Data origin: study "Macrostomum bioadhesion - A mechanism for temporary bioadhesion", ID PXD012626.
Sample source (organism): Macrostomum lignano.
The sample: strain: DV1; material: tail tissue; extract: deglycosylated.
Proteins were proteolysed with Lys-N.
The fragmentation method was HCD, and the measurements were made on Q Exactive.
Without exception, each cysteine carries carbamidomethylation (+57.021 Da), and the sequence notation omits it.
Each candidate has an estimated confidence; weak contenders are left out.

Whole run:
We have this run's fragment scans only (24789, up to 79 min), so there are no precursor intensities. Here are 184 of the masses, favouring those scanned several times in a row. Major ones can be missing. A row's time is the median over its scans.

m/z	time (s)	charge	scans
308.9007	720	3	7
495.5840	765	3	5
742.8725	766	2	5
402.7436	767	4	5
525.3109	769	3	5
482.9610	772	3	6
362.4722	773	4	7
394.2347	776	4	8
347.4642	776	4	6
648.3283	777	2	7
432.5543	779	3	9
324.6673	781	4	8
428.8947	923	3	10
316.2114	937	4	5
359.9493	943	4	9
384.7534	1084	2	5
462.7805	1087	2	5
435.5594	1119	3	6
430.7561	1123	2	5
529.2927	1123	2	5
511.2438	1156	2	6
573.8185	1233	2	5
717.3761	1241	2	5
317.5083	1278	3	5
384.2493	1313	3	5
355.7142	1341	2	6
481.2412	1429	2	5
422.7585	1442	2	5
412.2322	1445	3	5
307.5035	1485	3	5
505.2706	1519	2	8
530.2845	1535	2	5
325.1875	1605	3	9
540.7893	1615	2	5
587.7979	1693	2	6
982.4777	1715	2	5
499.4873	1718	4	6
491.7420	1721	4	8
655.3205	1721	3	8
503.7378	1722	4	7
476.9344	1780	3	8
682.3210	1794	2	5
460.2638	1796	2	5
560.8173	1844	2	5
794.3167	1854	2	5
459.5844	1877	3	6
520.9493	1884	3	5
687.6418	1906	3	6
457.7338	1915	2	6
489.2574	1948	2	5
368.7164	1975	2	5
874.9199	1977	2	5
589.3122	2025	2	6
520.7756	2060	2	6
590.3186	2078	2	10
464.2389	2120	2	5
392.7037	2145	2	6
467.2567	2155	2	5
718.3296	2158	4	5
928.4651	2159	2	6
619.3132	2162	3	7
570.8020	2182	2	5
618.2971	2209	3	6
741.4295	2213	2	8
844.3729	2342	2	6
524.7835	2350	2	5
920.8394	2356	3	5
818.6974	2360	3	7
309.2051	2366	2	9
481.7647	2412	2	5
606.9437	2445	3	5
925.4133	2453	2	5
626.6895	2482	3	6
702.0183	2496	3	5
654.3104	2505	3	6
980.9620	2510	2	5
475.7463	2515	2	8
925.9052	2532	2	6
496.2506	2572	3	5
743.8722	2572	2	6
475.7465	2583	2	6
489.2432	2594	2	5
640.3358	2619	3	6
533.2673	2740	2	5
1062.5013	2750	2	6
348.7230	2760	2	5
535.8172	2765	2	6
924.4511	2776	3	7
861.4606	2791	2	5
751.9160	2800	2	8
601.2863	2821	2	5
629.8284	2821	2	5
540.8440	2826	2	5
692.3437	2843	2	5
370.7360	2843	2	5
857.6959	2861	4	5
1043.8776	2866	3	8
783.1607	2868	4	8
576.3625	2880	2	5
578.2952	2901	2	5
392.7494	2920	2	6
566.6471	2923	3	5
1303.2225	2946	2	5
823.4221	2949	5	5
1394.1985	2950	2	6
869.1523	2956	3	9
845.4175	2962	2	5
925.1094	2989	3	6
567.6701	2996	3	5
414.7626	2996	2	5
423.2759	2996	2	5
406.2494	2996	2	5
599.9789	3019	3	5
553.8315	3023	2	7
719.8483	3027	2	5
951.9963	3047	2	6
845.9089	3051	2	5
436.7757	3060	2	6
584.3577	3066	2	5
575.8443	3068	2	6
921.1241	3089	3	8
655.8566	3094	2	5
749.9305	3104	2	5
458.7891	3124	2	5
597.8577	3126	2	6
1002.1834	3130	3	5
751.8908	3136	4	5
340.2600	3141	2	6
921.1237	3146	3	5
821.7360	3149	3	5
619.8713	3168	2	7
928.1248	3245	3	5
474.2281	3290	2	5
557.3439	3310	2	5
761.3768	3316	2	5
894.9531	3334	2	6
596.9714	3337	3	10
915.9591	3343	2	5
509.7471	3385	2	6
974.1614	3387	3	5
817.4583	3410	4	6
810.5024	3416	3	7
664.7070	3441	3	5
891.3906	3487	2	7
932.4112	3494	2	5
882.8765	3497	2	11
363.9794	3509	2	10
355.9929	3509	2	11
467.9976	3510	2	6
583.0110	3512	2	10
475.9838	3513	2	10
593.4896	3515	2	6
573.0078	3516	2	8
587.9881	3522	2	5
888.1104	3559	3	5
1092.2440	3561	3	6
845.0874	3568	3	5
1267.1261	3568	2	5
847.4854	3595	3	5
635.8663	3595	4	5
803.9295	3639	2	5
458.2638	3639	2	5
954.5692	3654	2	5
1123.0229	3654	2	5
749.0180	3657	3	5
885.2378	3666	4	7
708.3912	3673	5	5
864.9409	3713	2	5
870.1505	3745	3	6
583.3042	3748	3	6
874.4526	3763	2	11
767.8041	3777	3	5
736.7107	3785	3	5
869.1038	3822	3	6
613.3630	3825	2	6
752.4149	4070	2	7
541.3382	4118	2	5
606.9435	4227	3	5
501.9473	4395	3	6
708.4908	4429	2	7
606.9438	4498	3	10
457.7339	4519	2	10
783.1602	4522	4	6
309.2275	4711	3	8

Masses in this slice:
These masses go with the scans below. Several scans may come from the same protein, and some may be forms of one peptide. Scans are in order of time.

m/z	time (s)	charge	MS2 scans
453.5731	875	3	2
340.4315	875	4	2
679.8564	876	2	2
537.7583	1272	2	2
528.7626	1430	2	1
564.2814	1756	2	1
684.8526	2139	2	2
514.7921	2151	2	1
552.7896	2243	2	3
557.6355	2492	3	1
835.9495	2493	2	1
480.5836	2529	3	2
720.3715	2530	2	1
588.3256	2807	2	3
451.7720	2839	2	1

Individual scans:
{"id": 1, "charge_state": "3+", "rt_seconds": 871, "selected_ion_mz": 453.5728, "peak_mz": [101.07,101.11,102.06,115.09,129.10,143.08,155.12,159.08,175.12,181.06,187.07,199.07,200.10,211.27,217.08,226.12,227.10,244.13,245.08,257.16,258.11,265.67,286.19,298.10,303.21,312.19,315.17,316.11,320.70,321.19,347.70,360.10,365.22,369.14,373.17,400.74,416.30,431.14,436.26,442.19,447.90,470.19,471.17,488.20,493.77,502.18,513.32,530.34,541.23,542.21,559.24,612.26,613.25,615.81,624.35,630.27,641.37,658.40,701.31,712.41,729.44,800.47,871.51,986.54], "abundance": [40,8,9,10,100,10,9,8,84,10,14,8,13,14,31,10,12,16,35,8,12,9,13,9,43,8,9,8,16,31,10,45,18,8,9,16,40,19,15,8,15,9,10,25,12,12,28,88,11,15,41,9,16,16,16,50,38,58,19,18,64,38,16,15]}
Fragment matches:
| m/z | ion |
|---|---|
| 175.12 | y1 |
| 303.21 | y2 |
| 416.30 | y3 |
| 530.34 | y4 |
| 265.67 | y4^2 |
| 658.40 | y5 |
| 729.44 | y6 |
| 365.22 | y6^2 |
| 800.47 | y7 |
| 400.74 | y7^2 |
| 871.51 | y8 |
| 436.26 | y8^2 |
| 986.54 | y9 |
| 493.77 | y9^2 |
| 615.81 | y11^2 |
| 244.13 | b2 |
| 373.17 | b3 |
| 488.20 | b4 |
| 559.24 | b5 |
| 630.27 | b6 |
| 701.31 | b7 |
| 286.19 | y2-NH3 |
| 513.32 | y4-NH3 |
| 257.16 | y4-NH3^2 |
| 641.37 | y5-NH3 |
| 321.19 | y5-NH3^2 |
| 712.41 | y6-NH3 |
| 226.12 | b2-H2O |
| 227.10 | b2-NH3 |
| 470.19 | b4-H2O |
| 471.17 | b4-NH3 |
| 541.23 | b5-H2O |
| 542.21 | b5-NH3 |
| 612.26 | b6-H2O |
| 613.25 | b6-NH3 |
| 101.11 | a1 |
| 447.90 | precursor-NH3^3 |
| 115.09 | internal AA-CO |
| 143.08 | internal AA |
| 159.08 | internal DA-CO |
| 187.07 | internal DA |
| 200.10 | internal AQ |
| 217.08 | internal DE-CO |
| 245.08 | internal DE |
| 258.11 | internal DAA |
| 298.10 | internal EDA-H2O |
| 316.11 | internal EDA |
| 360.10 | internal DED |
| 431.14 | internal DEDA |
| 101.07 | imm Q |
| 102.06 | imm E |
Best candidate: KDEDAAAQNIKR
Probability: 99%

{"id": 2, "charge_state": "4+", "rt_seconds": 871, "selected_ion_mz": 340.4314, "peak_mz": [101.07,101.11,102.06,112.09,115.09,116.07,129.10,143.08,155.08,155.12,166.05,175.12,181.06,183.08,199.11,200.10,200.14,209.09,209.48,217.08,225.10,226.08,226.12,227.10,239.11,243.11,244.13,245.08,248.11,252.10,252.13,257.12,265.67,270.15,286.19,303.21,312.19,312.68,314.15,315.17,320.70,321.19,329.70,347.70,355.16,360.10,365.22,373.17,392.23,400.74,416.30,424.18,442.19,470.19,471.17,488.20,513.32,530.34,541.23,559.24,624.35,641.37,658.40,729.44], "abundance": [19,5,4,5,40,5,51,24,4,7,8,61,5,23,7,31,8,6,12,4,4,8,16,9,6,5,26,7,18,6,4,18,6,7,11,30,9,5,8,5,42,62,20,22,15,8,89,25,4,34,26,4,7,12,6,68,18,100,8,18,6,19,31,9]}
The same neutral mass as scan 1, in a different charge state and at about the same time. Recurring here: scan 1's y2, y3, y4, y4^2, y5, y6, y6^2 and y7^2.
Fragment matches:
| m/z | ion |
|---|---|
| 175.12 | y1 |
| 303.21 | y2 |
| 416.30 | y3 |
| 530.34 | y4 |
| 265.67 | y4^2 |
| 658.40 | y5 |
| 329.70 | y5^2 |
| 729.44 | y6 |
| 365.22 | y6^2 |
| 400.74 | y7^2 |
| 244.13 | b2 |
| 373.17 | b3 |
| 488.20 | b4 |
| 559.24 | b5 |
| 286.19 | y2-NH3 |
| 200.14 | y3-NH3^2 |
| 513.32 | y4-NH3 |
| 641.37 | y5-NH3 |
| 321.19 | y5-NH3^2 |
| 392.23 | y7-NH3^2 |
| 226.12 | b2-H2O |
| 227.10 | b2-NH3 |
| 355.16 | b3-H2O |
| 470.19 | b4-H2O |
| 471.17 | b4-NH3 |
| 541.23 | b5-H2O |
| 101.11 | a1 |
| 115.09 | internal AA-CO |
| 143.08 | internal AA |
| 200.10 | internal AQ |
| 217.08 | internal DE-CO |
| 243.11 | internal QN |
| 245.08 | internal DE |
| 314.15 | internal AQN |
| 360.10 | internal DED |
| 101.07 | imm Q |
| 102.06 | imm E |
| 112.09 | imm R-NH3 |
Best candidate: KDEDAAAQNIKR
Probability: 99%

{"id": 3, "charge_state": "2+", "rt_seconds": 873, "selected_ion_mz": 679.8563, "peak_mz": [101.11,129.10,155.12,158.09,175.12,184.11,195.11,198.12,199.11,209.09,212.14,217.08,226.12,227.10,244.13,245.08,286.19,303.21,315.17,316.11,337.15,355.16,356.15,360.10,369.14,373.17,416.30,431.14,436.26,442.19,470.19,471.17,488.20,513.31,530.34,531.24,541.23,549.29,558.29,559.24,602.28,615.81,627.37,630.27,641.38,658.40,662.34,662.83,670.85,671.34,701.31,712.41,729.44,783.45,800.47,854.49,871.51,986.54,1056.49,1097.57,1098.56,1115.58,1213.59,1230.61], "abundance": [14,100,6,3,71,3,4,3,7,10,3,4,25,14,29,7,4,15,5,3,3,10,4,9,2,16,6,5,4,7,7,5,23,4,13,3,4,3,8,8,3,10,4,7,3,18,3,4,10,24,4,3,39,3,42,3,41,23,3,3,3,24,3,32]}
Same neutral mass as scan 1, in a different charge state and at about the same time. Shared peaks include that scan's y4, y5, y6, y7, y8, y8^2, y9 and y11^2.
Fragment matches:
| m/z | ion |
|---|---|
| 175.12 | y1 |
| 303.21 | y2 |
| 416.30 | y3 |
| 530.34 | y4 |
| 658.40 | y5 |
| 729.44 | y6 |
| 800.47 | y7 |
| 871.51 | y8 |
| 436.26 | y8^2 |
| 986.54 | y9 |
| 1115.58 | y10 |
| 558.29 | y10^2 |
| 1230.61 | y11 |
| 615.81 | y11^2 |
| 244.13 | b2 |
| 373.17 | b3 |
| 488.20 | b4 |
| 559.24 | b5 |
| 630.27 | b6 |
| 701.31 | b7 |
| 1056.49 | b10 |
| 158.09 | y1-NH3 |
| 286.19 | y2-NH3 |
| 513.31 | y4-NH3 |
| 641.38 | y5-NH3 |
| 712.41 | y6-NH3 |
| 783.45 | y7-NH3 |
| 854.49 | y8-NH3 |
| 1097.57 | y10-H2O |
| 1098.56 | y10-NH3 |
| 549.29 | y10-H2O^2 |
| 1213.59 | y11-NH3 |
| 226.12 | b2-H2O |
| 227.10 | b2-NH3 |
| 355.16 | b3-H2O |
| 356.15 | b3-NH3 |
| 470.19 | b4-H2O |
| 471.17 | b4-NH3 |
| 541.23 | b5-H2O |
| 101.11 | a1 |
| 531.24 | a5 |
| 602.28 | a6 |
| 670.85 | precursor-H2O^2 |
| 671.34 | precursor-NH3^2 |
| 217.08 | internal DE-CO |
| 245.08 | internal DE |
| 316.11 | internal EDA |
| 360.10 | internal DED |
| 431.14 | internal DEDA |
Best candidate: KDEDAAAQNIKR
Probability: 99%

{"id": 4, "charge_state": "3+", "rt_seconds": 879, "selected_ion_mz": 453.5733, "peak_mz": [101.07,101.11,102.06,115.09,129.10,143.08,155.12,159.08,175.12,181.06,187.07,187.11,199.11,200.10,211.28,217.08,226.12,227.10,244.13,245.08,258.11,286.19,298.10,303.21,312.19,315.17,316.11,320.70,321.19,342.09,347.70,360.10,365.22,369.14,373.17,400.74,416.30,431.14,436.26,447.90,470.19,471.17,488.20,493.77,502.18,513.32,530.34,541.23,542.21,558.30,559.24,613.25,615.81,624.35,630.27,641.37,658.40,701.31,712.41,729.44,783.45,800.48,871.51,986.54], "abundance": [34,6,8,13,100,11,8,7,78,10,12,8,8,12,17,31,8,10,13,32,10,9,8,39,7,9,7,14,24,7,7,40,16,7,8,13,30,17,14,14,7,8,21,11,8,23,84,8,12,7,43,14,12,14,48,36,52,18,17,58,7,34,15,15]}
The same neutral mass as scan 3, in a different charge state and at about the same time. The peaks in common include scan 3's y5, y6, y7, y8, y8^2, y9, y10^2 and y11^2.
Fragment matches:
| m/z | ion |
|---|---|
| 175.12 | y1 |
| 303.21 | y2 |
| 416.30 | y3 |
| 530.34 | y4 |
| 658.40 | y5 |
| 729.44 | y6 |
| 365.22 | y6^2 |
| 800.48 | y7 |
| 400.74 | y7^2 |
| 871.51 | y8 |
| 436.26 | y8^2 |
| 986.54 | y9 |
| 493.77 | y9^2 |
| 558.30 | y10^2 |
| 615.81 | y11^2 |
| 244.13 | b2 |
| 373.17 | b3 |
| 488.20 | b4 |
| 559.24 | b5 |
| 630.27 | b6 |
| 701.31 | b7 |
| 286.19 | y2-NH3 |
| 513.32 | y4-NH3 |
| 641.37 | y5-NH3 |
| 321.19 | y5-NH3^2 |
| 712.41 | y6-NH3 |
| 783.45 | y7-NH3 |
| 226.12 | b2-H2O |
| 227.10 | b2-NH3 |
| 470.19 | b4-H2O |
| 471.17 | b4-NH3 |
| 541.23 | b5-H2O |
| 542.21 | b5-NH3 |
| 613.25 | b6-NH3 |
| 101.11 | a1 |
| 447.90 | precursor-NH3^3 |
| 115.09 | internal AA-CO |
| 143.08 | internal AA |
| 159.08 | internal DA-CO |
| 187.07 | internal DA |
| 200.10 | internal AQ |
| 217.08 | internal DE-CO |
| 245.08 | internal DE |
| 258.11 | internal DAA |
| 298.10 | internal EDA-H2O |
| 316.11 | internal EDA |
| 342.09 | internal DED-H2O |
| 360.10 | internal DED |
| 431.14 | internal DEDA |
| 101.07 | imm Q |
| 102.06 | imm E |
Best candidate: KDEDAAAQNIKR
Probability: 99%

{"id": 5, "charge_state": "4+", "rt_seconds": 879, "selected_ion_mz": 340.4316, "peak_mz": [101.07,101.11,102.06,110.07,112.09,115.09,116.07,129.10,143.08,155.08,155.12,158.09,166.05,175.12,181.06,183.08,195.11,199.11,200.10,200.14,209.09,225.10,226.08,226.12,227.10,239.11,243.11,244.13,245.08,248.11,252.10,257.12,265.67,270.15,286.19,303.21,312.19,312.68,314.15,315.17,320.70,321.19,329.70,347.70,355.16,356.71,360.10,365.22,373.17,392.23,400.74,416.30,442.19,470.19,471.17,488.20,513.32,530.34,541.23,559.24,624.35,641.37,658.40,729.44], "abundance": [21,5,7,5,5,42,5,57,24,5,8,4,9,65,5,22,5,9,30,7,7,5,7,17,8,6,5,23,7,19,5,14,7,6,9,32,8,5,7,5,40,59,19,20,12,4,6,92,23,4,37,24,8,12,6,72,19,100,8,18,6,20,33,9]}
Same neutral mass as scan 1, at another charge and at about the same time. Recurring here: that scan's y2, y3, y4, y4^2, y5, y6, y6^2 and y7^2.
Fragment matches:
| m/z | ion |
|---|---|
| 175.12 | y1 |
| 303.21 | y2 |
| 416.30 | y3 |
| 530.34 | y4 |
| 265.67 | y4^2 |
| 658.40 | y5 |
| 329.70 | y5^2 |
| 729.44 | y6 |
| 365.22 | y6^2 |
| 400.74 | y7^2 |
| 244.13 | b2 |
| 373.17 | b3 |
| 488.20 | b4 |
| 559.24 | b5 |
| 158.09 | y1-NH3 |
| 286.19 | y2-NH3 |
| 200.14 | y3-NH3^2 |
| 513.32 | y4-NH3 |
| 641.37 | y5-NH3 |
| 321.19 | y5-NH3^2 |
| 356.71 | y6-NH3^2 |
| 392.23 | y7-NH3^2 |
| 226.12 | b2-H2O |
| 227.10 | b2-NH3 |
| 355.16 | b3-H2O |
| 470.19 | b4-H2O |
| 471.17 | b4-NH3 |
| 541.23 | b5-H2O |
| 101.11 | a1 |
| 115.09 | internal AA-CO |
| 143.08 | internal AA |
| 200.10 | internal AQ |
| 243.11 | internal QN |
| 245.08 | internal DE |
| 314.15 | internal AQN |
| 360.10 | internal DED |
| 101.07 | imm Q |
| 102.06 | imm E |
| 112.09 | imm R-NH3 |
Best candidate: KDEDAAAQNIKR
Probability: 99%

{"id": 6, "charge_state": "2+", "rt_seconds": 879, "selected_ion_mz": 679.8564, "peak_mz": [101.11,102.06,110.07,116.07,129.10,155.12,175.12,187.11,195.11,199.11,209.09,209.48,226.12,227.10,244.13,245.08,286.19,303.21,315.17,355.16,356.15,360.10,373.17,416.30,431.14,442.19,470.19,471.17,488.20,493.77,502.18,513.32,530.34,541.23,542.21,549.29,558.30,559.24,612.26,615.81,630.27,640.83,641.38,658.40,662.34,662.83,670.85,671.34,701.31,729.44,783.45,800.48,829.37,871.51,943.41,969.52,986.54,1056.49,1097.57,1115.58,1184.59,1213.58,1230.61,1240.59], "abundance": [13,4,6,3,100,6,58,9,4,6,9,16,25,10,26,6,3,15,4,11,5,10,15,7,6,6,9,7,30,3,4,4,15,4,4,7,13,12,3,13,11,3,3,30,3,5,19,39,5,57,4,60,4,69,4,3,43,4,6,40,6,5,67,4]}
The same neutral mass as scan 4, at another charge and at about the same time. Shared peaks include scan 4's y5, y6, y7, y8, y9, y9^2, y10^2 and y11^2.
Fragment matches:
| m/z | ion |
|---|---|
| 175.12 | y1 |
| 303.21 | y2 |
| 416.30 | y3 |
| 530.34 | y4 |
| 658.40 | y5 |
| 729.44 | y6 |
| 800.48 | y7 |
| 871.51 | y8 |
| 986.54 | y9 |
| 493.77 | y9^2 |
| 1115.58 | y10 |
| 558.30 | y10^2 |
| 1230.61 | y11 |
| 615.81 | y11^2 |
| 244.13 | b2 |
| 373.17 | b3 |
| 488.20 | b4 |
| 559.24 | b5 |
| 630.27 | b6 |
| 701.31 | b7 |
| 829.37 | b8 |
| 943.41 | b9 |
| 1056.49 | b10 |
| 1184.59 | b11 |
| 286.19 | y2-NH3 |
| 513.32 | y4-NH3 |
| 641.38 | y5-NH3 |
| 783.45 | y7-NH3 |
| 969.52 | y9-NH3 |
| 1097.57 | y10-H2O |
| 549.29 | y10-H2O^2 |
| 1213.58 | y11-NH3 |
| 226.12 | b2-H2O |
| 227.10 | b2-NH3 |
| 355.16 | b3-H2O |
| 356.15 | b3-NH3 |
| 470.19 | b4-H2O |
| 471.17 | b4-NH3 |
| 541.23 | b5-H2O |
| 542.21 | b5-NH3 |
| 612.26 | b6-H2O |
| 101.11 | a1 |
| 670.85 | precursor-H2O^2 |
| 671.34 | precursor-NH3^2 |
| 245.08 | internal DE |
| 360.10 | internal DED |
| 431.14 | internal DEDA |
| 102.06 | imm E |
Best candidate: KDEDAAAQNIKR
Probability: 99%

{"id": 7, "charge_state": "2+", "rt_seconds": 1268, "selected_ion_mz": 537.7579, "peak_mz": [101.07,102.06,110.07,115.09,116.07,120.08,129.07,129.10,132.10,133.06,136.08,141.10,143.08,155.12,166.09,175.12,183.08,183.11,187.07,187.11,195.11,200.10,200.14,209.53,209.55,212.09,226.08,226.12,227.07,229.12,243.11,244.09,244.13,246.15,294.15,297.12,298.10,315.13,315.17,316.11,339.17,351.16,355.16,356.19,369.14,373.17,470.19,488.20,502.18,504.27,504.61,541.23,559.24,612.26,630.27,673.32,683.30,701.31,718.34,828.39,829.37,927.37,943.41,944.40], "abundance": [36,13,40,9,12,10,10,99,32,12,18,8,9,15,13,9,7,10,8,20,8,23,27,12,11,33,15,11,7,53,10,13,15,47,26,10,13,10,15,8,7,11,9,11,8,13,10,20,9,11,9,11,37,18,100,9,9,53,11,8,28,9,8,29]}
Relative to scan 2, the neutral mass is about 284.20 Da lighter. Recurring here: that scan's b2, b3, b4 and b5. Moved by the same mass: that scan's y3 to 132.10 (y1 here), y4 to 246.15 (y2 here).
Fragment matches:
| m/z | ion |
|---|---|
| 132.10 | y1 |
| 246.15 | y2 |
| 244.13 | b2 |
| 373.17 | b3 |
| 488.20 | b4 |
| 559.24 | b5 |
| 630.27 | b6 |
| 701.31 | b7 |
| 351.16 | b7^2 |
| 829.37 | b8 |
| 943.41 | b9 |
| 229.12 | y2-NH3 |
| 356.19 | y3-H2O |
| 226.12 | b2-H2O |
| 355.16 | b3-H2O |
| 470.19 | b4-H2O |
| 541.23 | b5-H2O |
| 612.26 | b6-H2O |
| 683.30 | b7-H2O |
| 673.32 | a7 |
| 115.09 | internal AA-CO |
| 143.08 | internal AA |
| 187.07 | internal DA |
| 200.10 | internal AQ |
| 243.11 | internal QN |
| 298.10 | internal EDA-H2O |
| 316.11 | internal EDA |
| 101.07 | imm Q |
| 102.06 | imm E |
Best candidate: KDEDAAAQNI
Probability: 99%

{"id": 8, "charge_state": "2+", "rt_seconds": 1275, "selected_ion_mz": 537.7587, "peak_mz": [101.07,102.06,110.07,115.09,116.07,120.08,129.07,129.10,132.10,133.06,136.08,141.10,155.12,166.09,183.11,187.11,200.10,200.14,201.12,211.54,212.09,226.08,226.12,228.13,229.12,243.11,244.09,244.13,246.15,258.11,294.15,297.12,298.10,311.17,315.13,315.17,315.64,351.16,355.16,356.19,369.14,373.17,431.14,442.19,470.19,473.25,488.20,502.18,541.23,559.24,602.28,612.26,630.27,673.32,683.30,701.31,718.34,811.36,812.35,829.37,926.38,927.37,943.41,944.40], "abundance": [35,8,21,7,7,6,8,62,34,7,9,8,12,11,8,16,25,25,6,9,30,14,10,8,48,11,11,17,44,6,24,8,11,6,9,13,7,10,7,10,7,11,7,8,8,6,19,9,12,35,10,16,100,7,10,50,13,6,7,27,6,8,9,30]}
Same precursor as scan 7 and at about the same time. Recurring here: scan 7's b5, b6, b7, b7^2, b8, b9, y1 and y2.
Fragment matches:
| m/z | ion |
|---|---|
| 132.10 | y1 |
| 246.15 | y2 |
| 244.13 | b2 |
| 373.17 | b3 |
| 488.20 | b4 |
| 559.24 | b5 |
| 630.27 | b6 |
| 315.64 | b6^2 |
| 701.31 | b7 |
| 351.16 | b7^2 |
| 829.37 | b8 |
| 943.41 | b9 |
| 228.13 | y2-H2O |
| 229.12 | y2-NH3 |
| 356.19 | y3-H2O |
| 226.12 | b2-H2O |
| 355.16 | b3-H2O |
| 470.19 | b4-H2O |
| 541.23 | b5-H2O |
| 612.26 | b6-H2O |
| 683.30 | b7-H2O |
| 811.36 | b8-H2O |
| 812.35 | b8-NH3 |
| 926.38 | b9-NH3 |
| 602.28 | a6 |
| 673.32 | a7 |
| 200.10 | internal AQ |
| 243.11 | internal QN |
| 258.11 | internal DAA |
| 431.14 | internal DEDA |
| 101.07 | imm Q |
| 102.06 | imm E |
Best candidate: KDEDAAAQNI
Probability: 99%

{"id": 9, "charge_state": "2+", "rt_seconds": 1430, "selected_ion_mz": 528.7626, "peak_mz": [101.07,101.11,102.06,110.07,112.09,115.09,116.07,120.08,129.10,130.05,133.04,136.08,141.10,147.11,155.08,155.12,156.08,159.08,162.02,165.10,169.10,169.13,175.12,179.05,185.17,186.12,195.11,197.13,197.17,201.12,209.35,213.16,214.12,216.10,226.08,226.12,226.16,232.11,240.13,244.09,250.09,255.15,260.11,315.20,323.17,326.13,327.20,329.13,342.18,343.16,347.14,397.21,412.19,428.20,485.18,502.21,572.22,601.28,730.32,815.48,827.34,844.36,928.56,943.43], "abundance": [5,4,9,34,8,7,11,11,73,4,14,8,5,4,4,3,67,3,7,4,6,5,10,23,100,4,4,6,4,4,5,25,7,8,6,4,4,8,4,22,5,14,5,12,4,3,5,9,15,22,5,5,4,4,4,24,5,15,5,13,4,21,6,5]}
Fragment matches:
| m/z | ion |
|---|---|
| 156.08 | y1 |
| 255.15 | y2 |
| 342.18 | y3 |
| 502.21 | y4 |
| 601.28 | y5 |
| 730.32 | y6 |
| 844.36 | y7 |
| 943.43 | y8 |
| 213.16 | b2 |
| 327.20 | b3 |
| 827.34 | y7-NH3 |
| 185.17 | a2 |
| 186.12 | internal VN-CO |
| 214.12 | internal VN |
| 216.10 | internal NE-CO |
| 226.08 | internal NE-H2O |
| 232.11 | internal VC-CO |
| 244.09 | internal NE |
| 260.11 | internal VC |
| 329.13 | internal VCS-H2O |
| 343.16 | internal VNE |
| 347.14 | internal VCS |
| 102.06 | imm E |
| 110.07 | imm H |
| 133.04 | imm C(cam) |
Best candidate: IVNEVCSVH
Probability: 99%

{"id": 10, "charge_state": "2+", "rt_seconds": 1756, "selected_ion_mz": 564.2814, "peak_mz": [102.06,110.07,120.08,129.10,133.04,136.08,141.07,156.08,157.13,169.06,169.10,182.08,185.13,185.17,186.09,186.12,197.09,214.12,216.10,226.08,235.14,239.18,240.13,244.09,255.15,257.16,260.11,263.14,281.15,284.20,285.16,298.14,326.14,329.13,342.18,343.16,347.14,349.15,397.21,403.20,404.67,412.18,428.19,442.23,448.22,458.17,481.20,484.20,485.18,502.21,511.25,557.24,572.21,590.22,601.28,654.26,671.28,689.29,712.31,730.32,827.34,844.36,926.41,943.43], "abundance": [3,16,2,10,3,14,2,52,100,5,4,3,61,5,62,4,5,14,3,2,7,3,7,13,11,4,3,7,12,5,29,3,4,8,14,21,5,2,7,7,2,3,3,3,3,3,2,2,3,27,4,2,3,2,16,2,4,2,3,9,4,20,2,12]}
Compared with scan 9, this peptide measures about 71.04 Da heavier. The peaks in common include that scan's y1, y2, y3, y4, y5, y6, y7 and y8. Shifted by that mass: scan 9's b2 to 284.20 (b3 here).
Fragment matches:
| m/z | ion |
|---|---|
| 156.08 | y1 |
| 255.15 | y2 |
| 342.18 | y3 |
| 502.21 | y4 |
| 601.28 | y5 |
| 730.32 | y6 |
| 844.36 | y7 |
| 943.43 | y8 |
| 185.13 | b2 |
| 284.20 | b3 |
| 484.20 | y4-H2O |
| 712.31 | y6-H2O |
| 827.34 | y7-NH3 |
| 926.41 | y8-NH3 |
| 157.13 | a2 |
| 186.12 | internal VN-CO |
| 214.12 | internal VN |
| 216.10 | internal NE-CO |
| 226.08 | internal NE-H2O |
| 244.09 | internal NE |
| 260.11 | internal VC |
| 329.13 | internal VCS-H2O |
| 343.16 | internal VNE |
| 347.14 | internal VCS |
| 442.23 | internal VNEV |
| 102.06 | imm E |
| 110.07 | imm H |
| 133.04 | imm C(cam) |
Best candidate: AIVNEVCSVH
Probability: 99%

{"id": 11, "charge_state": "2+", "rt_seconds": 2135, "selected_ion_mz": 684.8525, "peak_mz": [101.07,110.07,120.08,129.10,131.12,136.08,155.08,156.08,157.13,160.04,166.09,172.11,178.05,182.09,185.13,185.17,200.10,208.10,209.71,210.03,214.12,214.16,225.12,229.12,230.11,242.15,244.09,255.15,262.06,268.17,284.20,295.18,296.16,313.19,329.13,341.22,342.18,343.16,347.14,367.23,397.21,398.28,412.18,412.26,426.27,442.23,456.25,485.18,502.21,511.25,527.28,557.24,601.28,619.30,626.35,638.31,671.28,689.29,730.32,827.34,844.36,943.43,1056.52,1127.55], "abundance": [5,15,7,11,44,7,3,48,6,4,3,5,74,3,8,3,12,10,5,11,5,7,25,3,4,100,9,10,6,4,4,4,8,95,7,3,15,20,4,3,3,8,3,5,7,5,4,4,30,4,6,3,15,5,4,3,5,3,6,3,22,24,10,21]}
Relative to scan 10, this peptide measures about 241.14 Da heavier. Recurring here: scan 10's y1, y2, y3, y4, y5, y6, y7 and y8. Shifted by that mass: scan 10's b2 to 426.27 (b4 here).
Fragment matches:
| m/z | ion |
|---|---|
| 156.08 | y1 |
| 255.15 | y2 |
| 342.18 | y3 |
| 502.21 | y4 |
| 601.28 | y5 |
| 730.32 | y6 |
| 844.36 | y7 |
| 943.43 | y8 |
| 1056.52 | y9 |
| 1127.55 | y10 |
| 242.15 | b2 |
| 313.19 | b3 |
| 426.27 | b4 |
| 827.34 | y7-NH3 |
| 619.30 | y11-H2O^2 |
| 225.12 | b2-NH3 |
| 295.18 | b3-H2O |
| 296.16 | b3-NH3 |
| 214.16 | a2 |
| 398.28 | a4 |
| 157.13 | internal AI-CO |
| 172.11 | internal QA-CO |
| 185.13 | internal AI |
| 200.10 | internal QA |
| 214.12 | internal VN |
| 229.12 | internal EV |
| 244.09 | internal NE |
| 284.20 | internal AIV |
| 329.13 | internal VCS-H2O |
| 343.16 | internal VNE |
| 347.14 | internal VCS |
| 412.26 | internal QAIV |
| 442.23 | internal VNEV |
| 456.25 | internal IVNE |
| 101.07 | imm Q |
| 110.07 | imm H |
Best candidate: IQAIVNEVCSVH
Probability: 99%

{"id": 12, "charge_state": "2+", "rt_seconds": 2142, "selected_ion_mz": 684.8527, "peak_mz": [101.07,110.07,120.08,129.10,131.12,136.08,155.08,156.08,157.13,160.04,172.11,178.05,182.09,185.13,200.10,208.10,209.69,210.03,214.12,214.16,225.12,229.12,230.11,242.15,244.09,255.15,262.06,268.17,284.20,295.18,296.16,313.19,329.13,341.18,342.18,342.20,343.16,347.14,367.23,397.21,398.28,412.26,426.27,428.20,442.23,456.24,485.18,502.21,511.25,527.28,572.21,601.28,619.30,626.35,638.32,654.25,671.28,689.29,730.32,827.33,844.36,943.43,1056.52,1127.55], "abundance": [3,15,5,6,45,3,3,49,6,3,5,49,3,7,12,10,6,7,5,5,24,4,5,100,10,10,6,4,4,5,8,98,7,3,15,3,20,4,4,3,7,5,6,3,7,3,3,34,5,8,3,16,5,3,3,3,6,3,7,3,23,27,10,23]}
Same precursor as scan 11 and at about the same time. Shared peaks include scan 11's y3, y4, y5, y6, y7, y8, y9 and y10.
Fragment matches:
| m/z | ion |
|---|---|
| 156.08 | y1 |
| 255.15 | y2 |
| 342.18 | y3 |
| 502.21 | y4 |
| 601.28 | y5 |
| 730.32 | y6 |
| 844.36 | y7 |
| 943.43 | y8 |
| 1056.52 | y9 |
| 1127.55 | y10 |
| 242.15 | b2 |
| 313.19 | b3 |
| 426.27 | b4 |
| 827.33 | y7-NH3 |
| 619.30 | y11-H2O^2 |
| 225.12 | b2-NH3 |
| 295.18 | b3-H2O |
| 296.16 | b3-NH3 |
| 214.16 | a2 |
| 398.28 | a4 |
| 157.13 | internal AI-CO |
| 172.11 | internal QA-CO |
| 185.13 | internal AI |
| 200.10 | internal QA |
| 214.12 | internal VN |
| 229.12 | internal EV |
| 244.09 | internal NE |
| 284.20 | internal AIV |
| 329.13 | internal VCS-H2O |
| 343.16 | internal VNE |
| 347.14 | internal VCS |
| 412.26 | internal QAIV |
| 442.23 | internal VNEV |
| 456.24 | internal IVNE |
| 101.07 | imm Q |
| 110.07 | imm H |
Best candidate: IQAIVNEVCSVH
Probability: 99%

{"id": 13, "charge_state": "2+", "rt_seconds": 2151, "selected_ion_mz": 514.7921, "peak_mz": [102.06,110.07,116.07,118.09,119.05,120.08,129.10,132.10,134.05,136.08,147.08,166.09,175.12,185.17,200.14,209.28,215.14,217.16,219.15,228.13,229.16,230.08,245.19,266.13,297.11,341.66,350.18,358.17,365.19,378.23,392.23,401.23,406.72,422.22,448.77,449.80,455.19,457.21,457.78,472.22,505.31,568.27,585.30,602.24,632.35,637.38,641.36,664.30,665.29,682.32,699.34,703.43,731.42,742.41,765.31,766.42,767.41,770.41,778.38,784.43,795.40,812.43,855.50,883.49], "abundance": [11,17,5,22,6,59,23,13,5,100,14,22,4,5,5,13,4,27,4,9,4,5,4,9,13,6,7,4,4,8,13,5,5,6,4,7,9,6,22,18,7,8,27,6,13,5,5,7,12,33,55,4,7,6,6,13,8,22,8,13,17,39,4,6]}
Fragment matches:
| m/z | ion |
|---|---|
| 118.09 | y1 |
| 217.16 | y2 |
| 358.17 | b3 |
| 472.22 | b4 |
| 585.30 | b5 |
| 699.34 | b6 |
| 350.18 | b6^2 |
| 812.43 | b7 |
| 406.72 | b7^2 |
| 455.19 | b4-NH3 |
| 568.27 | b5-NH3 |
| 682.32 | b6-NH3 |
| 341.66 | b6-NH3^2 |
| 795.40 | b7-NH3 |
| 784.43 | a7 |
| 457.21 | internal NDNL |
Best candidate: KNDNLNIVV
Probability: 99%

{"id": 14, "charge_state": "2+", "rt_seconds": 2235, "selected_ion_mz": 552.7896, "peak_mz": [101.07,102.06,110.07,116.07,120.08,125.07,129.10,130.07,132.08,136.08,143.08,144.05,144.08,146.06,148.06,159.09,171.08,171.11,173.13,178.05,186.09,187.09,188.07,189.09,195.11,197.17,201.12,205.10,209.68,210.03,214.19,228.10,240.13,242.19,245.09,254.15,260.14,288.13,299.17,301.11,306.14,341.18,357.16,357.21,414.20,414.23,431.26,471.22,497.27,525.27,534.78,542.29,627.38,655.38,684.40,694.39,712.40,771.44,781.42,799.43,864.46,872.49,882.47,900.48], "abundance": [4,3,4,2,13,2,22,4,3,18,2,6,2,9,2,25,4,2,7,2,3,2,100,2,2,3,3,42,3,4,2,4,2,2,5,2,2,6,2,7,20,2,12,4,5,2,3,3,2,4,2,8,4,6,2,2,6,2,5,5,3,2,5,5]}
Fragment matches:
| m/z | ion |
|---|---|
| 205.10 | y1 |
| 306.14 | y2 |
| 242.19 | b2 |
| 357.21 | b3 |
| 414.23 | b4 |
| 542.29 | b5 |
| 655.38 | b6 |
| 712.40 | b7 |
| 799.43 | b8 |
| 900.48 | b9 |
| 187.09 | y1-H2O |
| 288.13 | y2-H2O |
| 525.27 | b5-NH3 |
| 694.39 | b7-H2O |
| 781.42 | b8-H2O |
| 882.47 | b9-H2O |
| 214.19 | a2 |
| 627.38 | a6 |
| 684.40 | a7 |
| 771.44 | a8 |
| 872.49 | a9 |
| 299.17 | internal GQL |
| 301.11 | internal DGQ |
| 414.20 | internal LDGQ |
| 101.07 | imm Q |
| 159.09 | imm W |
Best candidate: KLDGQLGSTW
Probability: 99%

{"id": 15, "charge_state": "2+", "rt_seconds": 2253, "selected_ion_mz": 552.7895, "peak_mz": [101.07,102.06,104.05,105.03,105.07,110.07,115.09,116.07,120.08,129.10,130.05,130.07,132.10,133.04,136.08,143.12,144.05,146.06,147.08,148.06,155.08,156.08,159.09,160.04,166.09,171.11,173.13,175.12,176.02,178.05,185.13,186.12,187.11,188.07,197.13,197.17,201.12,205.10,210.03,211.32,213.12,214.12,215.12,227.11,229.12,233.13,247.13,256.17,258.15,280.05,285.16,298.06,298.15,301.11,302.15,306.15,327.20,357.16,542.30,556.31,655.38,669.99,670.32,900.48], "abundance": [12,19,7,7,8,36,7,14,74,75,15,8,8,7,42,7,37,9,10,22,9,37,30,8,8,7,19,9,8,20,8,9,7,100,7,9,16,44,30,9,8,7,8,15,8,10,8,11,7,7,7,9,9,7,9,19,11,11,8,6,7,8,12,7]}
The same precursor as scan 14 and at about the same time. Shared peaks include that scan's b5, b6, b9, y1 and y2.
Fragment matches:
| m/z | ion |
|---|---|
| 205.10 | y1 |
| 306.15 | y2 |
| 542.30 | b5 |
| 655.38 | b6 |
| 900.48 | b9 |
| 101.07 | imm Q |
| 159.09 | imm W |
Best candidate: KLDGQLGSTW
Probability: 85%

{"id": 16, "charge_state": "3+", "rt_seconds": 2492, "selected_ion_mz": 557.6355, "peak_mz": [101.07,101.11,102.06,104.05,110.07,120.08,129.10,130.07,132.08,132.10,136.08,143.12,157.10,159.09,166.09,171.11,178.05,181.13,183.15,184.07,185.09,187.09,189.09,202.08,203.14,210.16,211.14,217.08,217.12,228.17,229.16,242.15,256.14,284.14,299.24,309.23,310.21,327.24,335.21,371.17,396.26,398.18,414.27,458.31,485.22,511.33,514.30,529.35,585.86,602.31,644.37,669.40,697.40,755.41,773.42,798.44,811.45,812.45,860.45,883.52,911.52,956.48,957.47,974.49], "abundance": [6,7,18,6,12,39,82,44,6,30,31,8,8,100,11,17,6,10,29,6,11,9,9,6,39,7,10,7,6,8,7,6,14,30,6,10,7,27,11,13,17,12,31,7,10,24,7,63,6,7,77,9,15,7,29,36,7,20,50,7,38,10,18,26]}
Fragment matches:
| m/z | ion |
|---|---|
| 132.10 | y1 |
| 458.31 | y4 |
| 529.35 | y5 |
| 644.37 | y6 |
| 773.42 | y7 |
| 860.45 | y8 |
| 974.49 | y9 |
| 228.17 | b2 |
| 327.24 | b3 |
| 414.27 | b4 |
| 511.33 | b5 |
| 697.40 | b6 |
| 811.45 | b7 |
| 755.41 | y7-H2O |
| 956.48 | y9-H2O |
| 957.47 | y9-NH3 |
| 210.16 | b2-H2O |
| 211.14 | b2-NH3 |
| 309.23 | b3-H2O |
| 310.21 | b3-NH3 |
| 396.26 | b4-H2O |
| 101.11 | a1 |
| 299.24 | a3 |
| 143.12 | internal GL-CO |
| 157.10 | internal SP-CO |
| 171.11 | internal GL |
| 184.07 | internal NS-H2O |
| 185.09 | internal SP |
| 189.09 | internal SE-CO |
| 202.08 | internal NS |
| 217.08 | internal SE |
| 256.14 | internal PW-CO |
| 284.14 | internal PW |
| 371.17 | internal SPW |
| 398.18 | internal PWN |
| 485.22 | internal SPWN |
| 102.06 | imm E |
| 159.09 | imm W |
Best candidate: KVVSPWNSEDARGLL
Probability: 99%

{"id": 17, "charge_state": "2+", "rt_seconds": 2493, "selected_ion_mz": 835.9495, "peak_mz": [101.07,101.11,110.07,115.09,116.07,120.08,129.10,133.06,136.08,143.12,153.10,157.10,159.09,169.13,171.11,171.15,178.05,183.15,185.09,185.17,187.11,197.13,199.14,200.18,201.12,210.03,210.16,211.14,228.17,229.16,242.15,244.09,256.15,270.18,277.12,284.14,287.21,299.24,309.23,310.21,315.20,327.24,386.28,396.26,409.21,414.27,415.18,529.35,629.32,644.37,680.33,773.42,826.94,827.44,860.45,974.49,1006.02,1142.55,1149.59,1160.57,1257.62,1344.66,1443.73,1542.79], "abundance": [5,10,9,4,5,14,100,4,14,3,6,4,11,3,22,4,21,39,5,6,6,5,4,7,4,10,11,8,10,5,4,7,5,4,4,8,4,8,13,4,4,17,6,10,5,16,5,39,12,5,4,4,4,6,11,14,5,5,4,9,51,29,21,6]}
Same neutral mass as scan 16, in a different charge state and at about the same time. The peaks in common include scan 16's b2, b3, b4, y5, y6, y7, y8 and y9.
Fragment matches:
| m/z | ion |
|---|---|
| 529.35 | y5 |
| 644.37 | y6 |
| 773.42 | y7 |
| 860.45 | y8 |
| 974.49 | y9 |
| 1160.57 | y10 |
| 1257.62 | y11 |
| 629.32 | y11^2 |
| 1344.66 | y12 |
| 1443.73 | y13 |
| 1542.79 | y14 |
| 228.17 | b2 |
| 327.24 | b3 |
| 414.27 | b4 |
| 1142.55 | b10 |
| 210.16 | b2-H2O |
| 211.14 | b2-NH3 |
| 309.23 | b3-H2O |
| 310.21 | b3-NH3 |
| 396.26 | b4-H2O |
| 101.11 | a1 |
| 200.18 | a2 |
| 299.24 | a3 |
| 386.28 | a4 |
| 826.94 | precursor-H2O^2 |
| 827.44 | precursor-NH3^2 |
| 143.12 | internal GL-CO |
| 157.10 | internal SP-CO |
| 171.11 | internal GL |
| 171.15 | internal VV-CO |
| 185.09 | internal SP |
| 187.11 | internal VS |
| 199.14 | internal VV |
| 256.15 | internal PW-CO |
| 284.14 | internal PW |
| 159.09 | imm W |
Best candidate: KVVSPWNSEDARGLL
Probability: 99%

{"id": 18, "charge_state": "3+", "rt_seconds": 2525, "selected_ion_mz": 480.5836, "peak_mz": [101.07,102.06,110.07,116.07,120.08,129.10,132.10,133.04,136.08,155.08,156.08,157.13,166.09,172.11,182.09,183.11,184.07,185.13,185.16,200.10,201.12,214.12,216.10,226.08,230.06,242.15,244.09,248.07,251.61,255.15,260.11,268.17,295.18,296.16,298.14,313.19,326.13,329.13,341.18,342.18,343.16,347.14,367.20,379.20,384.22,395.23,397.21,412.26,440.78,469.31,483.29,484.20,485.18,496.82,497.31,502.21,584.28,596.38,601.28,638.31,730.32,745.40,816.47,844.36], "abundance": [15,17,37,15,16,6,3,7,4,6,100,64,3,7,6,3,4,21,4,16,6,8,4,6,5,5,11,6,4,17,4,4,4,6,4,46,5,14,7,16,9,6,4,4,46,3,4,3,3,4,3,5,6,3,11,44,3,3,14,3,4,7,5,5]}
Compared with scan 12, this peptide measures about 71.04 Da heavier. Shared peaks include scan 12's y1, y2, y3, y4, y5, y6 and y7. Moved by the same mass: scan 12's b2 to 313.19 (b3 here), b3 to 384.22 (b4 here), b4 to 497.31 (b5 here).
Fragment matches:
| m/z | ion |
|---|---|
| 156.08 | y1 |
| 255.15 | y2 |
| 342.18 | y3 |
| 502.21 | y4 |
| 251.61 | y4^2 |
| 601.28 | y5 |
| 730.32 | y6 |
| 844.36 | y7 |
| 185.13 | b2 |
| 313.19 | b3 |
| 384.22 | b4 |
| 497.31 | b5 |
| 596.38 | b6 |
| 484.20 | y4-H2O |
| 295.18 | b3-H2O |
| 296.16 | b3-NH3 |
| 367.20 | b4-NH3 |
| 157.13 | a2 |
| 469.31 | a5 |
| 172.11 | internal QA-CO |
| 200.10 | internal QA |
| 214.12 | internal VN |
| 216.10 | internal NE-CO |
| 226.08 | internal NE-H2O |
| 230.06 | internal CS-H2O |
| 242.15 | internal IQ |
| 244.09 | internal NE |
| 248.07 | internal CS |
| 260.11 | internal VC |
| 329.13 | internal VCS-H2O |
| 343.16 | internal VNE |
| 347.14 | internal VCS |
| 412.26 | internal QAIV |
| 101.07 | imm Q |
| 102.06 | imm E |
| 110.07 | imm H |
| 133.04 | imm C(cam) |
Best candidate: AIQAIVNEVCSVH
Probability: 99%

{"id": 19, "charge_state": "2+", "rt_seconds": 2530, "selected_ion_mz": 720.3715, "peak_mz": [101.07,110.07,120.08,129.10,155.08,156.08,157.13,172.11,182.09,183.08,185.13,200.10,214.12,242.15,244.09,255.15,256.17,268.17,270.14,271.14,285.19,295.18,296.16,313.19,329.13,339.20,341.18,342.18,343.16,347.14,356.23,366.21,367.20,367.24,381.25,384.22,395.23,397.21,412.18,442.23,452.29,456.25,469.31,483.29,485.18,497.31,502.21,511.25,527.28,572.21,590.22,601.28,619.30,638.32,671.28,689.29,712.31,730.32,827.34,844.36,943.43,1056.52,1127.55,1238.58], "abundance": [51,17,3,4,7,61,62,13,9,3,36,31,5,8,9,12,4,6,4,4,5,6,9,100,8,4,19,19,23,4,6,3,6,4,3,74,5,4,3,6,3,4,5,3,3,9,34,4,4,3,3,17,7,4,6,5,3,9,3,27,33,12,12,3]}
Same neutral mass as scan 18, in a different charge state and at about the same time. Recurring here: that scan's b5, y1, y2, y3, y4, y5, y6 and y7.
Fragment matches:
| m/z | ion |
|---|---|
| 156.08 | y1 |
| 255.15 | y2 |
| 342.18 | y3 |
| 502.21 | y4 |
| 601.28 | y5 |
| 730.32 | y6 |
| 844.36 | y7 |
| 943.43 | y8 |
| 1056.52 | y9 |
| 1127.55 | y10 |
| 185.13 | b2 |
| 313.19 | b3 |
| 384.22 | b4 |
| 497.31 | b5 |
| 712.31 | y6-H2O |
| 827.34 | y7-NH3 |
| 1238.58 | y11-NH3 |
| 619.30 | y11-H2O^2 |
| 295.18 | b3-H2O |
| 296.16 | b3-NH3 |
| 366.21 | b4-H2O |
| 367.20 | b4-NH3 |
| 157.13 | a2 |
| 285.19 | a3 |
| 356.23 | a4 |
| 469.31 | a5 |
| 172.11 | internal QA-CO |
| 200.10 | internal QA |
| 214.12 | internal VN |
| 242.15 | internal IQ |
| 244.09 | internal NE |
| 329.13 | internal VCS-H2O |
| 343.16 | internal VNE |
| 347.14 | internal VCS |
| 442.23 | internal VNEV |
| 456.25 | internal IVNE |
| 101.07 | imm Q |
| 110.07 | imm H |
Best candidate: AIQAIVNEVCSVH
Probability: 99%

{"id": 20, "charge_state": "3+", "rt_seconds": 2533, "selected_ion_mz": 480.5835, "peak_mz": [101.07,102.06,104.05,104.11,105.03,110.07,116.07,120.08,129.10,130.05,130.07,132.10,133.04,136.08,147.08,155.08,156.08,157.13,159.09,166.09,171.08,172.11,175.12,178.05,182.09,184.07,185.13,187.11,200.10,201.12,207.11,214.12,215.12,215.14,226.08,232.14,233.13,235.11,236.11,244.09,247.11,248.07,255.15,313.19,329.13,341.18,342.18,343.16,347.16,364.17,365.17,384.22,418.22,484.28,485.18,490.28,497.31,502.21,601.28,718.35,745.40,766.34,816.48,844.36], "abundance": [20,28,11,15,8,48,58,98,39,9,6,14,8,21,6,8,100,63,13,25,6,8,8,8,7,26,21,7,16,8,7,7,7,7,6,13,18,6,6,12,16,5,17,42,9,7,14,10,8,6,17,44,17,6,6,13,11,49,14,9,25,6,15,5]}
Same neutral mass as scan 19, at another charge and at about the same time. Shared peaks include scan 19's b4, b5, y1, y2, y3, y4, y5 and y7.
Fragment matches:
| m/z | ion |
|---|---|
| 156.08 | y1 |
| 255.15 | y2 |
| 342.18 | y3 |
| 502.21 | y4 |
| 601.28 | y5 |
| 844.36 | y7 |
| 185.13 | b2 |
| 313.19 | b3 |
| 384.22 | b4 |
| 497.31 | b5 |
| 157.13 | a2 |
| 343.16 | internal VNE |
| 101.07 | imm Q |
| 102.06 | imm E |
| 110.07 | imm H |
| 133.04 | imm C(cam) |
Best candidate: AIQAIVNEVCSVH
Probability: 99%

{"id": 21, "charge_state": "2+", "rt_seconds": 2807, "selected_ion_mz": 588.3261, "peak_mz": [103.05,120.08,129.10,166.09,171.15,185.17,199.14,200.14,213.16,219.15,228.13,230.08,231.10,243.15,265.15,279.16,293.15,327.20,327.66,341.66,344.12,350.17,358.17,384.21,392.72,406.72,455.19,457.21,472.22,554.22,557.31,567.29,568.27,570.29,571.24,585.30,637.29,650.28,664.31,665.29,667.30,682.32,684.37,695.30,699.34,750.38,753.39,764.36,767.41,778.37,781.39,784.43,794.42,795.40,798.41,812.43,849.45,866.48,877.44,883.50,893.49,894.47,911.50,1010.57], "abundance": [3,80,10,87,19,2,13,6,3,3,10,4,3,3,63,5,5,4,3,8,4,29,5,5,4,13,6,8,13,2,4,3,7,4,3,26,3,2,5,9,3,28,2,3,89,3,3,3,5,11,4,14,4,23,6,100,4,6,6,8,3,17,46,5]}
Relative to scan 13, this peptide measures about 147.07 Da heavier. The peaks in common include that scan's b3, b4, b5, b6, b6^2, b7 and b7^2. Shifted by that mass: that scan's y1 to 265.15 (y2 here).
Fragment matches:
| m/z | ion |
|---|---|
| 166.09 | y1 |
| 265.15 | y2 |
| 243.15 | b2 |
| 358.17 | b3 |
| 472.22 | b4 |
| 585.30 | b5 |
| 293.15 | b5^2 |
| 699.34 | b6 |
| 350.17 | b6^2 |
| 812.43 | b7 |
| 406.72 | b7^2 |
| 911.50 | b8 |
| 1010.57 | b9 |
| 455.19 | b4-NH3 |
| 567.29 | b5-H2O |
| 568.27 | b5-NH3 |
| 682.32 | b6-NH3 |
| 341.66 | b6-NH3^2 |
| 794.42 | b7-H2O |
| 795.40 | b7-NH3 |
| 893.49 | b8-H2O |
| 894.47 | b8-NH3 |
| 557.31 | a5 |
| 784.43 | a7 |
| 883.50 | a8 |
| 171.15 | internal VV-CO |
| 185.17 | internal IV-CO |
| 199.14 | internal VV |
| 200.14 | internal NL-CO |
| 213.16 | internal IV |
| 228.13 | internal NL |
| 230.08 | internal ND |
| 327.20 | internal NIV |
| 344.12 | internal NDN |
| 457.21 | internal NDNL |
| 120.08 | imm F |
Best candidate: KNDNLNIVVF
Probability: 99%

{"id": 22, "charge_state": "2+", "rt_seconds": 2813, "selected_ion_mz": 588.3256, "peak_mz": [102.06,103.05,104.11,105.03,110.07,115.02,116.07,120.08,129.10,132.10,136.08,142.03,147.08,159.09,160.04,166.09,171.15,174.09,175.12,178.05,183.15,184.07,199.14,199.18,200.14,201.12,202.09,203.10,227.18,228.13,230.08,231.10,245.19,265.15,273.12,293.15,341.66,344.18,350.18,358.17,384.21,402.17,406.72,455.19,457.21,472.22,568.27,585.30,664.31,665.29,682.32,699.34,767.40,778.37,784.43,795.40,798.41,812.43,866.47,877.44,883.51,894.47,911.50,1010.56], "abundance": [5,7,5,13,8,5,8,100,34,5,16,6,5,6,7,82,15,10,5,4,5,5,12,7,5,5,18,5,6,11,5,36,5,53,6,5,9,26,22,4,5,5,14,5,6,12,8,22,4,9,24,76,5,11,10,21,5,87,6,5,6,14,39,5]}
The same precursor as scan 21 and at about the same time. The peaks in common include scan 21's b6, b6^2, b7, b7^2, b8, b9, y1 and y2.
Fragment matches:
| m/z | ion |
|---|---|
| 166.09 | y1 |
| 265.15 | y2 |
| 358.17 | b3 |
| 472.22 | b4 |
| 585.30 | b5 |
| 293.15 | b5^2 |
| 699.34 | b6 |
| 350.18 | b6^2 |
| 812.43 | b7 |
| 406.72 | b7^2 |
| 911.50 | b8 |
| 1010.56 | b9 |
| 455.19 | b4-NH3 |
| 568.27 | b5-NH3 |
| 682.32 | b6-NH3 |
| 341.66 | b6-NH3^2 |
| 795.40 | b7-NH3 |
| 894.47 | b8-NH3 |
| 784.43 | a7 |
| 883.51 | a8 |
| 171.15 | internal VV-CO |
| 199.14 | internal VV |
| 200.14 | internal NL-CO |
| 228.13 | internal NL |
| 230.08 | internal ND |
| 457.21 | internal NDNL |
| 120.08 | imm F |
Best candidate: KNDNLNIVVF
Probability: 99%

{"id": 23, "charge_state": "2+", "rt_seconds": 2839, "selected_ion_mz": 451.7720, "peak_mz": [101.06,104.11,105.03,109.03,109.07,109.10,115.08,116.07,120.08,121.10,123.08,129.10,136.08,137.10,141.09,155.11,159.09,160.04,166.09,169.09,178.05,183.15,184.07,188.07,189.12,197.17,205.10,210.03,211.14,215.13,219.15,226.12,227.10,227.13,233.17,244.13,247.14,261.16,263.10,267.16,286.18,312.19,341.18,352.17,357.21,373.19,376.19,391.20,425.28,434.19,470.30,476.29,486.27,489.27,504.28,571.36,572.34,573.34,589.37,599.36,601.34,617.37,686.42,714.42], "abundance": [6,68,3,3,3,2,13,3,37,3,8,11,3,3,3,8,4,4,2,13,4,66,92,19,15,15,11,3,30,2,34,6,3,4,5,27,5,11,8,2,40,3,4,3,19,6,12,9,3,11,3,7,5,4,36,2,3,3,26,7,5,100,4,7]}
Fragment matches:
| m/z | ion |
|---|---|
| 189.12 | y2 |
| 286.18 | y3 |
| 244.13 | b2 |
| 391.20 | b3 |
| 504.28 | b4 |
| 617.37 | b5 |
| 714.42 | b6 |
| 226.12 | b2-H2O |
| 227.10 | b2-NH3 |
| 373.19 | b3-H2O |
| 486.27 | b4-H2O |
| 599.36 | b5-H2O |
| 476.29 | a4 |
| 589.37 | a5 |
| 686.42 | a6 |
| 376.19 | internal DFL |
| 489.27 | internal DFLI |
| 120.08 | imm F |
Best candidate: KDFLIPIG
Probability: 99%

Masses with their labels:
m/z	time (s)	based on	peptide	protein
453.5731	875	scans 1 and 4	KDEDAAAQNIKR	ATP-dependent DNA helicase (A0A1I8H8S6)
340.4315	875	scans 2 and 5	KDEDAAAQNIKR	ATP-dependent DNA helicase (A0A1I8H8S6)
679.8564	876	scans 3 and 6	KDEDAAAQNIKR	ATP-dependent DNA helicase (A0A1I8H8S6)
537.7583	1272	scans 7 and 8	KDEDAAAQNI	ATP-dependent DNA helicase (A0A1I8H8S6)
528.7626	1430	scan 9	IVNEVCSVH	ATP-dependent DNA helicase (A0A1I8H8S6)
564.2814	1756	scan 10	AIVNEVCSVH	ATP-dependent DNA helicase (A0A1I8H8S6)
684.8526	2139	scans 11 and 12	IQAIVNEVCSVH	ATP-dependent DNA helicase (A0A1I8H8S6)
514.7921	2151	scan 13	KNDNLNIVV	a variant or close relative of ATP-dependent DNA helicase (A0A1I8H8S6)
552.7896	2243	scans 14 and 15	KLDGQLGSTW	ATP-dependent DNA helicase (A0A1I8H8S6)
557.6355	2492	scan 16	KVVSPWNSEDARGLL	ATP-dependent DNA helicase (A0A1I8H8S6)
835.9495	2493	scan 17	KVVSPWNSEDARGLL	ATP-dependent DNA helicase (A0A1I8H8S6)
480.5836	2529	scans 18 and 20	AIQAIVNEVCSVH	ATP-dependent DNA helicase (A0A1I8H8S6)
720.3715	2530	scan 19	AIQAIVNEVCSVH	ATP-dependent DNA helicase (A0A1I8H8S6)
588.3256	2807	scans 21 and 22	KNDNLNIVVF	a variant or close relative of ATP-dependent DNA helicase (A0A1I8H8S6)
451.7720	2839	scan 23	KDFLIPIG	ATP-dependent DNA helicase (A0A1I8H8S6)

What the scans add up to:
- Scans 1, 2, 3, 4, 5, 6, 7, 8, 9, 10, 11, 12, 13, 14, 15, 16, 17, 18, 19, 20, 21, 22 and 23: 11 peptides of ATP-dependent DNA helicase (A0A1I8H8S6) or of its close relatives.